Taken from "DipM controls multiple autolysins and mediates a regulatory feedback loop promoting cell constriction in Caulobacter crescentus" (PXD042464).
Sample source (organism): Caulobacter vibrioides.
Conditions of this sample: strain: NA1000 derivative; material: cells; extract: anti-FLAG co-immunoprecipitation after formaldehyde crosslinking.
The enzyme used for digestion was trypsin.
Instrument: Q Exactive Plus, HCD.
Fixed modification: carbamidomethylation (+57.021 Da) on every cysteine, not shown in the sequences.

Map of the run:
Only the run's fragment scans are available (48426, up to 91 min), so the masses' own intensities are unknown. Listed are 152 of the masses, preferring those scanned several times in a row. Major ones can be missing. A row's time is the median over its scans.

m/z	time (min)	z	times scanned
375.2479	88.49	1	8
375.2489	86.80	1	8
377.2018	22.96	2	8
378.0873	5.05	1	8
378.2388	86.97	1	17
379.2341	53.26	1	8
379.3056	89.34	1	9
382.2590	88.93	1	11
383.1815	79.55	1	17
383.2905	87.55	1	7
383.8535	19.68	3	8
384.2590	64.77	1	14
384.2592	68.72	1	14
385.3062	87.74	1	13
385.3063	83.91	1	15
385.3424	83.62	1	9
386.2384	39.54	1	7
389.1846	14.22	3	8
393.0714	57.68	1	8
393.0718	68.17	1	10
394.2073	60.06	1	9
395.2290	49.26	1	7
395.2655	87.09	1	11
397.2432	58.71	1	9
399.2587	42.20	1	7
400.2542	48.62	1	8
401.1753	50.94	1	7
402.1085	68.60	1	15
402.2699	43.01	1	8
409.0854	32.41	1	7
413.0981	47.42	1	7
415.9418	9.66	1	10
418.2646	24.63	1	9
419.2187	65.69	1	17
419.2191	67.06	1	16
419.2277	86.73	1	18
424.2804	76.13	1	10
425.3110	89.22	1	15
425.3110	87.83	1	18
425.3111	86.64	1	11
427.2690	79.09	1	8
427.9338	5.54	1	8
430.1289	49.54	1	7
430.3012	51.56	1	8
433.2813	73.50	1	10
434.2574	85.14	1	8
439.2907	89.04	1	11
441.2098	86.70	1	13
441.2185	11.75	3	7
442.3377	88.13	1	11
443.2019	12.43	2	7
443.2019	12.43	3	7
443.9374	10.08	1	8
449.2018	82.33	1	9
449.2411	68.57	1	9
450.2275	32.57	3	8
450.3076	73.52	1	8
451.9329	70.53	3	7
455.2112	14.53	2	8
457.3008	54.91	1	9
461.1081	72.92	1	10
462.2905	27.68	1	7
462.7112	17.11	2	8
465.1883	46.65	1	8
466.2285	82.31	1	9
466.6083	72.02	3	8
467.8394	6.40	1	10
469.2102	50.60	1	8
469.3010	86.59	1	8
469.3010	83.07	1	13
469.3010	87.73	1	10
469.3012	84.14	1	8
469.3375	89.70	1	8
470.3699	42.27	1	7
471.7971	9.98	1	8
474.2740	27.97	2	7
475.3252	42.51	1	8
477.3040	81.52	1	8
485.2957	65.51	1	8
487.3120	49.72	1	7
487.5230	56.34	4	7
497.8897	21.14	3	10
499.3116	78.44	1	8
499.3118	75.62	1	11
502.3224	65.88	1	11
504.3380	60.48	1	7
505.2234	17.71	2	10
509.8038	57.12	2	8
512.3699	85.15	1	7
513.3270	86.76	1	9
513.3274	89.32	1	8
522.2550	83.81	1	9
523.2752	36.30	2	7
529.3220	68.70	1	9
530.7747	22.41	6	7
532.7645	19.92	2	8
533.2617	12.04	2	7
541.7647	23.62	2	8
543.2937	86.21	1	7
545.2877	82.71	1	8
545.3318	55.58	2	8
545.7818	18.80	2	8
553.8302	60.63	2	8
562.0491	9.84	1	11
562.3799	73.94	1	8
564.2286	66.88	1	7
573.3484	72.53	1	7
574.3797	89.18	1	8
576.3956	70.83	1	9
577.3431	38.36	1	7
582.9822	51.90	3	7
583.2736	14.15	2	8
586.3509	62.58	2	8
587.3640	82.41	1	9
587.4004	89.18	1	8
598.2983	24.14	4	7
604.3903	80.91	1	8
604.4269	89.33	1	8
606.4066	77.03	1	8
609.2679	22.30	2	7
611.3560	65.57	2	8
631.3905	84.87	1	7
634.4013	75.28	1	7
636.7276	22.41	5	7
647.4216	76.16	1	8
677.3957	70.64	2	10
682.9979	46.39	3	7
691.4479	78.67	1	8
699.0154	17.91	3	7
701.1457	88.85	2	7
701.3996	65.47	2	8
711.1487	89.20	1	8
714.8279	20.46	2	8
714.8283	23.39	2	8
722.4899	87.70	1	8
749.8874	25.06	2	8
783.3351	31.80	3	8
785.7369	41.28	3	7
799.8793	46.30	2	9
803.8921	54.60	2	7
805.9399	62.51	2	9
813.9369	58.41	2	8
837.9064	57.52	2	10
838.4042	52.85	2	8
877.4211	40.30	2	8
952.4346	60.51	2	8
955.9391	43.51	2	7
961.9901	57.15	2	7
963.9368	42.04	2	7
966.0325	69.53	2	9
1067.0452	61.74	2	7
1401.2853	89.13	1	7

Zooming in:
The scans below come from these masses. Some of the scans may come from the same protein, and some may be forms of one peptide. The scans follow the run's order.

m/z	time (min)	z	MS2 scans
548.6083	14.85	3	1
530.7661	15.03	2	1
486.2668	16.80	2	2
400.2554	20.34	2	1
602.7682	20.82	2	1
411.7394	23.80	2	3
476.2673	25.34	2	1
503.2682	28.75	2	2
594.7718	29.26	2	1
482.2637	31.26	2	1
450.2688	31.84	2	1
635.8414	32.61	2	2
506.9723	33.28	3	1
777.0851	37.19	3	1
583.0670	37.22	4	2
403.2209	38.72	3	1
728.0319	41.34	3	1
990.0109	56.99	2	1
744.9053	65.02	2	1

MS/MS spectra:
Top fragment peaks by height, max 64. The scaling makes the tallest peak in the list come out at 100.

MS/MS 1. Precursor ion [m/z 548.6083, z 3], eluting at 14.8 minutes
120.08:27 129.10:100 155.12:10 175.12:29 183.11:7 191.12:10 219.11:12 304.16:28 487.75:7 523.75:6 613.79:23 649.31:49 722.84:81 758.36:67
Assignment: KAFASFSQTSREER
How sure: 90%
From: Aldehyde dehydrogenase (CCNA_00424, A0A0H3C6U9)
Ions assigned: 175.12: y1, 304.16: y2, 613.79: y10(2+), 649.31: y11(2+), 722.84: y12(2+), 758.36: y13(2+), 183.11: b2-NH3, 191.12: internal-AF-CO, 219.11: internal-AF, 120.08: immonium F

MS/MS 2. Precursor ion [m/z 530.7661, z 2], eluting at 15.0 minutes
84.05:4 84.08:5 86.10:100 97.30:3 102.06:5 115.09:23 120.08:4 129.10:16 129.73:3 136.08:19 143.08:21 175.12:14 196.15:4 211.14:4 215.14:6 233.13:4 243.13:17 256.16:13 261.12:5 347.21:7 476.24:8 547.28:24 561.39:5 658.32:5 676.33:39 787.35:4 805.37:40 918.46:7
Assignment: AALEEAETAR
How sure: 99%
From: Chromosome partition protein Smc (smc, B8GZ28)
Ions assigned: 175.12: y1, 347.21: y3, 476.24: y4, 547.28: y5, 676.33: y6, 805.37: y7, 918.46: y8, 143.08: b2, 256.16: b3, 658.32: y6-H2O, 787.35: y7-H2O, 115.09: a2, 215.14: internal-LE-CO, 243.13: internal-LE, 84.05: immonium E-H2O, 86.10: immonium L/I, 102.06: immonium E

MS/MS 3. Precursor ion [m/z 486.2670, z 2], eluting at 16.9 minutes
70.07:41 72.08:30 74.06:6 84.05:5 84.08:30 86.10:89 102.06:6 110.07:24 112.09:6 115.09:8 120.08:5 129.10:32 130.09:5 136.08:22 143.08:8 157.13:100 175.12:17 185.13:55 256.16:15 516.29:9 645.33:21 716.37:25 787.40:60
Assignment: ALAAENNLR
How sure: 99%
From: Cell division protein DipM (dipM, A0A0H3C9Q9)
Ions assigned: 175.12: y1, 516.29: y4, 645.33: y5, 716.37: y6, 787.40: y7, 185.13: b2, 256.16: b3, 157.13: a2, 115.09: internal-AA-CO, 143.08: internal-AA, 84.05: immonium E-H2O, 86.10: immonium L/I, 102.06: immonium E, 112.09: immonium R-NH3

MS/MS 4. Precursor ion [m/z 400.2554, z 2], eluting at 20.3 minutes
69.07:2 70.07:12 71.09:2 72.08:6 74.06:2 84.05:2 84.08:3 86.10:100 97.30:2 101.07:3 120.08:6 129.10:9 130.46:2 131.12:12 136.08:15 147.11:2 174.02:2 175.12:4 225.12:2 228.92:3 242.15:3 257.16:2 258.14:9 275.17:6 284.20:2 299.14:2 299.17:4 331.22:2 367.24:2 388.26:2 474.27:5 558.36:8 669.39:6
Assignment: IQGLIQK
How sure: 99%
From: Aldehyde dehydrogenase (CCNA_00424, A0A0H3C6U9)
Ions assigned: 147.11: y1, 275.17: y2, 388.26: y3, 558.36: y5, 242.15: b2, 299.17: b3, 129.10: y1-H2O, 257.16: y2-H2O, 258.14: y2-NH3, 669.39: y6-NH3, 225.12: b2-NH3, 284.20: internal-GLI, 84.05: immonium Q-NH3, 84.08: immonium K-NH3, 86.10: immonium L/I, 101.07: immonium Q

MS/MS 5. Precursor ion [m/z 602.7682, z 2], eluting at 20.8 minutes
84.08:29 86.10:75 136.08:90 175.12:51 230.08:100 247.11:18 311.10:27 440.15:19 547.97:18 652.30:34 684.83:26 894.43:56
Assignment: YM[Oxidation]EIGAYEGR
How sure: 90%
From: S-adenosylmethionine-dependent methyltransferase (CCNA_00065, A0A0H3C5V4)
Ions assigned: 175.12: y1, 652.30: y6, 894.43: y8, 311.10: b2, 440.15: b3, 247.11: b2-CH4SO, 86.10: immonium L/I, 136.08: immonium Y

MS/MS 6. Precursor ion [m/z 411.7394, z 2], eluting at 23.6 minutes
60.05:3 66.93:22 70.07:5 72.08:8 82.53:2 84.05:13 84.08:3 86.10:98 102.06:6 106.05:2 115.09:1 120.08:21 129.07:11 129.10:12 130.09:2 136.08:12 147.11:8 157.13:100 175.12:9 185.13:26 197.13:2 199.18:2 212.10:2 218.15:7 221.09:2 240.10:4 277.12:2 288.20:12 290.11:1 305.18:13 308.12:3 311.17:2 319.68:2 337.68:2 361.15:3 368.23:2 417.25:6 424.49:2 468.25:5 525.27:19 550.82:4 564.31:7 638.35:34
Assignment: AILGYSAK
How sure: 99%
From: Aldehyde dehydrogenase (CCNA_00424, A0A0H3C6U9)
Ions assigned: 147.11: y1, 218.15: y2, 305.18: y3, 468.25: y4, 525.27: y5, 638.35: y6, 319.68: y6(2+), 185.13: b2, 129.10: y1-H2O, 130.09: y1-NH3, 311.17: y6-NH3(2+), 157.13: a2, 221.09: internal-GY, 290.11: internal-GYS-H2O, 308.12: internal-GYS, 60.05: immonium S, 84.08: immonium K-NH3, 86.10: immonium L/I, 136.08: immonium Y

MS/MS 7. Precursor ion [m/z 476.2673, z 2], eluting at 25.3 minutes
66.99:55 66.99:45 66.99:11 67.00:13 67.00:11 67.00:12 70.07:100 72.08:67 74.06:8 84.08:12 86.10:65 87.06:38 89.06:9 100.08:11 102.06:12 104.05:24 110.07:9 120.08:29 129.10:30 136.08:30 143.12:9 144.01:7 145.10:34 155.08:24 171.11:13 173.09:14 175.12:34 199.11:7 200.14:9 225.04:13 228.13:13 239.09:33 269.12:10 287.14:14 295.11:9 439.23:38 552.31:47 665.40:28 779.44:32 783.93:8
Assignment: GGATITLYR
How sure: 65%
From: AAA ATPase domain protein (CCNA_00580, A0A0H3C522), if the peptide is right
Ions assigned: 175.12: y1, 552.31: y4, 665.40: y5, 287.14: b4, 269.12: b4-H2O, 87.06: a2, 74.06: immonium T, 86.10: immonium L/I, 136.08: immonium Y

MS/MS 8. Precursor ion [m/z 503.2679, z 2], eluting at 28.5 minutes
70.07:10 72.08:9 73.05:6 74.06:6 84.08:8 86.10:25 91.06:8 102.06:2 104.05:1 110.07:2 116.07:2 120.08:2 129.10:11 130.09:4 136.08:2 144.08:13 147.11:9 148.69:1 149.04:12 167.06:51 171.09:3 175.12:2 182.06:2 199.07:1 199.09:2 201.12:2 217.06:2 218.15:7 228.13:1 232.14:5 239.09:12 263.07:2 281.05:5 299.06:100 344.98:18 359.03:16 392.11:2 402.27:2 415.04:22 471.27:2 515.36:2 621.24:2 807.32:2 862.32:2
Assignment: M[Oxidation]DEVIAIAK
How sure: 99%
From: Aldehyde dehydrogenase (CCNA_00424, A0A0H3C6U9)
Ions assigned: 147.11: y1, 218.15: y2, 402.27: y4, 515.36: y5, 263.07: b2, 392.11: b3, 129.10: y1-H2O, 130.09: y1-NH3, 201.12: y2-NH3, 199.07: b2-CH4SO, 471.27: prec-CH4SO(2+), 72.08: immonium V, 84.08: immonium K-NH3, 86.10: immonium L/I, 102.06: immonium E, 104.05: immonium M

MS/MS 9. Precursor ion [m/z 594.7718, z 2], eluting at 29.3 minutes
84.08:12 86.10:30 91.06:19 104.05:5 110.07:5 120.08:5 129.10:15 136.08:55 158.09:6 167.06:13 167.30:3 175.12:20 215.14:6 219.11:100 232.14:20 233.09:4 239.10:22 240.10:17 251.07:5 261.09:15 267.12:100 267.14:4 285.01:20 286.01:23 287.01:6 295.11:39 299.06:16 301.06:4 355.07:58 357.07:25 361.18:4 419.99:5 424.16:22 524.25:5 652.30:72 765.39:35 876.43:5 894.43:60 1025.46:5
Relative to scan 5, the neutral mass is about 15.99 Da lighter. The peaks in common include scan 5's y1, y6 and y8. Shifted by that mass: scan 5's b2 to 295.11, b3 to 424.16.
Assignment: YMEIGAYEGR
How sure: 99%
From: S-adenosylmethionine-dependent methyltransferase (CCNA_00065, A0A0H3C5V4)
Ions assigned: 175.12: y1, 232.14: y2, 361.18: y3, 524.25: y4, 652.30: y6, 765.39: y7, 894.43: y8, 1025.46: y9, 295.11: b2, 424.16: b3, 158.09: y1-NH3, 876.43: y8-H2O, 267.12: a2, 233.09: internal-ME-CO, 261.09: internal-ME, 86.10: immonium L/I, 104.05: immonium M, 136.08: immonium Y

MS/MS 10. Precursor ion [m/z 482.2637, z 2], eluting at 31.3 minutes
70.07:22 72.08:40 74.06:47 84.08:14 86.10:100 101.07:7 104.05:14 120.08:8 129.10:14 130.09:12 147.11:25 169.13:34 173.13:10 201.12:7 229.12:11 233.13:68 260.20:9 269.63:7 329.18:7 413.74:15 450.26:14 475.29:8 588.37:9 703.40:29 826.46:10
Assignment: M[Oxidation]IDLSQIK
How sure: 99%
From: DUF2171 domain-containing protein (CCNA_01601, A0A0H3C7U6)
Ions assigned: 147.11: y1, 260.20: y2, 475.29: y4, 588.37: y5, 703.40: y6, 129.10: y1-H2O, 130.09: y1-NH3, 233.13: a2, 450.26: prec-CH4SO(2+), 173.13: internal-LS-CO, 201.12: internal-LS, 229.12: internal-ID, 329.18: internal-LSQ, 84.08: immonium K-NH3, 86.10: immonium L/I, 101.07: immonium Q, 104.05: immonium M

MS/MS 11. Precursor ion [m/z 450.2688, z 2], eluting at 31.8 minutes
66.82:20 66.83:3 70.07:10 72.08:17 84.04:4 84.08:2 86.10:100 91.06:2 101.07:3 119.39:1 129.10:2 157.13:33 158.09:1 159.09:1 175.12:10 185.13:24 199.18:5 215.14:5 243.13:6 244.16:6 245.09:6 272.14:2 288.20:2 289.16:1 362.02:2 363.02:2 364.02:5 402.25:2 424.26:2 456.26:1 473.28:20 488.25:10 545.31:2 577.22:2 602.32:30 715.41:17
Assignment: ALIEALNR
How sure: 99%
From: Large ribosomal subunit protein uL1 (rplA, B8H0P3)
Ions assigned: 175.12: y1, 289.16: y2, 402.25: y3, 473.28: y4, 602.32: y5, 715.41: y6, 185.13: b2, 158.09: y1-NH3, 272.14: y2-NH3, 456.26: y4-NH3, 157.13: a2, 215.14: internal-IE-CO, 243.13: internal-IE, 84.04: immonium E-H2O, 86.10: immonium L/I

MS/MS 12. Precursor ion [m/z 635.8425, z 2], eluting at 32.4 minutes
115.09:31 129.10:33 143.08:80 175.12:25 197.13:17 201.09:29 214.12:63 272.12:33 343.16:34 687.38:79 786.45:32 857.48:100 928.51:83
Assignment: AAAEAAVEQLAAR
How sure: 99%
From: Chromosome partition protein Smc (smc, B8GZ28)
Ions assigned: 175.12: y1, 687.38: y6, 786.45: y7, 857.48: y8, 928.51: y9, 143.08: b2, 214.12: b3, 343.16: b4, 115.09: a2, 201.09: internal-AE, 272.12: internal-AAE

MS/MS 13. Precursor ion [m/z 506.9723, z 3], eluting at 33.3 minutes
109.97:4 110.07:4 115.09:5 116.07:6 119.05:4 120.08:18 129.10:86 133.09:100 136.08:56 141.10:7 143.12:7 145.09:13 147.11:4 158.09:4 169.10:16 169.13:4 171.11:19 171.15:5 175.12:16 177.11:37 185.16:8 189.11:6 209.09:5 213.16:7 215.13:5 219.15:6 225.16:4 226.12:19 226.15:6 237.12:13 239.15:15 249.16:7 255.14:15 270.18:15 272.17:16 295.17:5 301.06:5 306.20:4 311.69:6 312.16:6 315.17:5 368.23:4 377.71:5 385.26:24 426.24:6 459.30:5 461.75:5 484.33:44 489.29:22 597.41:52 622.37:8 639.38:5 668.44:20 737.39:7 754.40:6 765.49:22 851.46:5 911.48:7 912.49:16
Assignment: DKAKPVDPALVLPR
How sure: 98%
From: Cell division protein DipM (dipM, A0A0H3C9Q9)
Ions assigned: 175.12: y1, 272.17: y2, 385.26: y3, 484.33: y4, 597.41: y5, 668.44: y6, 765.49: y7, 315.17: b3, 639.38: b6, 754.40: b7, 377.71: b7(2+), 851.46: b8, 426.24: b8(2+), 461.75: b9(2+), 158.09: y1-NH3, 255.14: y2-NH3, 368.23: y3-NH3, 226.12: b2-H2O, 311.69: b6-NH3(2+), 737.39: b7-NH3, 312.16: internal-PVD

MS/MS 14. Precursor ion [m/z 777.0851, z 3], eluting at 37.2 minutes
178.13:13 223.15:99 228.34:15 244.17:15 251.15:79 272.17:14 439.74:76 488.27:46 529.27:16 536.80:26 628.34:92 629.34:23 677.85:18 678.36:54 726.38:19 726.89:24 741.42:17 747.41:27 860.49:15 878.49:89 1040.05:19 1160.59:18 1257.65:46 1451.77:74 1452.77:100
Assignment: HIVSLRGDPPPGEGGIGGVYVPR
How sure: 90%
From: Methylenetetrahydrofolate reductase (CCNA_02224, A0A0H3C9A8)
Ions assigned: 272.17: y2, 747.41: y7, 860.49: y8, 1160.59: y12, 1257.65: y13, 629.34: y13(2+), 677.85: y14(2+), 1451.77: y15, 726.38: y15(2+), 1040.05: y21(2+), 251.15: b2, 878.49: b8, 439.74: b8(2+), 488.27: b9(2+), 536.80: b10(2+), 678.36: b13(2+), 223.15: a2, 726.89: y15(2+) 13C, 1452.77: y15 13C

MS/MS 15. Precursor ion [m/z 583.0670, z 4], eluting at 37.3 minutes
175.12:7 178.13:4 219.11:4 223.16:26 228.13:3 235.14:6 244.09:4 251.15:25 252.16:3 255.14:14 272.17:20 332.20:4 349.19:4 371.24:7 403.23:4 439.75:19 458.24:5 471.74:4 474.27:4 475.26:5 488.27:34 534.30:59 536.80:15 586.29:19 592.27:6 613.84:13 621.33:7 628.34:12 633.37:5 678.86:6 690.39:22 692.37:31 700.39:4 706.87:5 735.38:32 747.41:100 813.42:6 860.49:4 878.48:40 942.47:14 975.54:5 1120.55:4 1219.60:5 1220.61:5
Same neutral mass as scan 14, at another charge and at about the same time. Shared peaks include that scan's b2, b8, b8(2+), b9(2+), b10(2+), y2 and y7.
Assignment: HIVSLRGDPPPGEGGIGGVYVPR
How sure: 99%
From: Methylenetetrahydrofolate reductase (CCNA_02224, A0A0H3C9A8)
Ions assigned: 175.12: y1, 272.17: y2, 371.24: y3, 534.30: y4, 633.37: y5, 690.39: y6, 747.41: y7, 251.15: b2, 878.48: b8, 439.75: b8(2+), 975.54: b9, 488.27: b9(2+), 536.80: b10(2+), 613.84: b12(2+), 706.87: b14(2+), 735.38: b15(2+), 255.14: y2-NH3, 223.16: a2, 228.13: internal-GGI, 244.09: internal-GEG, 349.19: internal-PPPG

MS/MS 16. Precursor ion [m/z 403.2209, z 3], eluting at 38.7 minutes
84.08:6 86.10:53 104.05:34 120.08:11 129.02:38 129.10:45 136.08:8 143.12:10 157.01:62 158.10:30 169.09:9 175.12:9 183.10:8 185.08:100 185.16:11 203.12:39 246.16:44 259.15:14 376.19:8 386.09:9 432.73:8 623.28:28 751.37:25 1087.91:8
Assignment: MVLLKDFDAR
How sure: 99%
From: Pyridoxine/pyridoxamine 5'-phosphate oxidase (pdxH, B8H292)
Ions assigned: 175.12: y1, 246.16: y2, 623.28: y5, 751.37: y6, 376.19: y6(2+), 432.73: y7(2+), 203.12: a2, 84.08: immonium K-NH3, 86.10: immonium L/I, 104.05: immonium M, 120.08: immonium F

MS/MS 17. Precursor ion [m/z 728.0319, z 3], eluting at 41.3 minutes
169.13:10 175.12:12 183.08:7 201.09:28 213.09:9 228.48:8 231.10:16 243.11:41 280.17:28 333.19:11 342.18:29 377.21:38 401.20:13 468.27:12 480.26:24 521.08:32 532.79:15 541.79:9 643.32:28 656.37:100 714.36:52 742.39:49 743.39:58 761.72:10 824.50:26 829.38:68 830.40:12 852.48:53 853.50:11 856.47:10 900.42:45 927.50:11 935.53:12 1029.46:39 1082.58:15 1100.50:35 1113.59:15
Assignment: IRGTVEPVTEAEADAYFASR
How sure: 99%
From: Pyridoxine/pyridoxamine 5'-phosphate oxidase (pdxH, B8H292)
Ions assigned: 175.12: y1, 333.19: y3, 480.26: y4, 643.32: y5, 714.36: y6, 829.38: y7, 900.42: y8, 1029.46: y9, 1100.50: y10, 656.37: b6, 377.21: b7(2+), 852.48: b8, 1082.58: b10, 541.79: b10(2+), 935.53: b9-H2O, 468.27: b9-H2O(2+), 532.79: b10-H2O(2+), 824.50: a8, 183.08: internal-EA-H2O, 201.09: internal-EA, 213.09: internal-TE-H2O, 231.10: internal-TE, 401.20: internal-VTEA

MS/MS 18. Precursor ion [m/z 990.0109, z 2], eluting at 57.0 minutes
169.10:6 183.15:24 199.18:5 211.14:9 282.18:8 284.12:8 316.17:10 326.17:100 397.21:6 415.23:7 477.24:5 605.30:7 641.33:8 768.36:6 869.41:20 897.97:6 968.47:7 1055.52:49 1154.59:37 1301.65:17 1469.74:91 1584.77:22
Assignment: LAPLDPAFVSVTYGAGGSTR
How sure: 99%
From: Methylenetetrahydrofolate reductase (CCNA_02224, A0A0H3C9A8)
Ions assigned: 477.24: y5, 605.30: y7, 768.36: y8, 869.41: y9, 968.47: y10, 1055.52: y11, 1154.59: y12, 1301.65: y13, 1469.74: y15, 1584.77: y16, 897.97: y18(2+), 282.18: b3, 169.10: internal-AP, 183.15: internal-PL-CO, 211.14: internal-PL, 284.12: internal-DPA, 316.17: internal-PAF, 326.17: internal-PLD, 397.21: internal-APLD, 415.23: internal-PAFV, 641.33: internal-PLDPAF

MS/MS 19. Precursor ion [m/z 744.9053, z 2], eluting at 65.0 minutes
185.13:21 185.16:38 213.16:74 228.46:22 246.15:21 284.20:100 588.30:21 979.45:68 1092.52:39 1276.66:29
Assignment: LVALLDEFAAAEAR
How sure: 90%
From: Chromosome partition protein Smc (smc, B8GZ28)
Ions assigned: 246.15: y2, 588.30: y6, 979.45: y9, 1092.52: y10, 1276.66: y12, 213.16: b2, 284.20: b3, 185.16: a2, 185.13: internal-AL

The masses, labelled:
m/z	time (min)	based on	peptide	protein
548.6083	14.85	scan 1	KAFASFSQTSREER	Aldehyde dehydrogenase (A0A0H3C6U9)
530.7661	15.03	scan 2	AALEEAETAR	smc
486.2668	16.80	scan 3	ALAAENNLR	dipM
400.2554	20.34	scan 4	IQGLIQK	Aldehyde dehydrogenase (A0A0H3C6U9)
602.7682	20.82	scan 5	YM[Oxidation]EIGAYEGR	S-adenosylmethionine-dependent methyltransferase (A0A0H3C5V4)
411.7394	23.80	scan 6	AILGYSAK	Aldehyde dehydrogenase (A0A0H3C6U9)
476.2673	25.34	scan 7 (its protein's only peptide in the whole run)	GGATITLYR (uncertain)	AAA ATPase domain protein (A0A0H3C522), if the peptide is right (rests on one peptide)
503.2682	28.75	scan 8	M[Oxidation]DEVIAIAK	Aldehyde dehydrogenase (A0A0H3C6U9)
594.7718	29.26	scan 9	YMEIGAYEGR	S-adenosylmethionine-dependent methyltransferase (A0A0H3C5V4)
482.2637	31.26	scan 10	M[Oxidation]IDLSQIK	DUF2171 domain-containing protein (A0A0H3C7U6)
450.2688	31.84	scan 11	ALIEALNR	rplA
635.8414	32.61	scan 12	AAAEAAVEQLAAR	smc
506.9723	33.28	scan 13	DKAKPVDPALVLPR	dipM
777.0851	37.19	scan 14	HIVSLRGDPPPGEGGIGGVYVPR	Methylenetetrahydrofolate reductase (A0A0H3C9A8)
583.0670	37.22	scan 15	HIVSLRGDPPPGEGGIGGVYVPR	Methylenetetrahydrofolate reductase (A0A0H3C9A8)
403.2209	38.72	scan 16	MVLLKDFDAR	pdxH
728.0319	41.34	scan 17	IRGTVEPVTEAEADAYFASR	pdxH
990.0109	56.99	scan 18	LAPLDPAFVSVTYGAGGSTR	Methylenetetrahydrofolate reductase (A0A0H3C9A8)
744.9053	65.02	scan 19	LVALLDEFAAAEAR	smc

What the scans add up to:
- Scans 1, 4, 6 and 8: 4 peptides of Aldehyde dehydrogenase (CCNA_00424, A0A0H3C6U9). These scans cover residues 53-66, 292-300, 329-335 and 468-475 of its 479 residues.
- Scans 2, 12 and 19: 3 peptides of Chromosome partition protein Smc (smc, B8GZ28). These scans cover residues 378-390, 456-465 and 828-841 of its 1147 residues.
- Scans 3 and 13: 2 peptides of Cell division protein DipM (dipM, A0A0H3C9Q9). These scans cover residues 368-376 and 596-609 of its 609 residues.
- Scans 14, 15 and 18: 2 peptides of Methylenetetrahydrofolate reductase (CCNA_02224, A0A0H3C9A8). These scans cover residues 48-67 and 113-135 of its 314 residues.
- Scans 16 and 17: 2 peptides of Pyridoxine/pyridoxamine 5'-phosphate oxidase (pdxH, B8H292). These scans cover residues 72-81 and 118-137 of its 222 residues.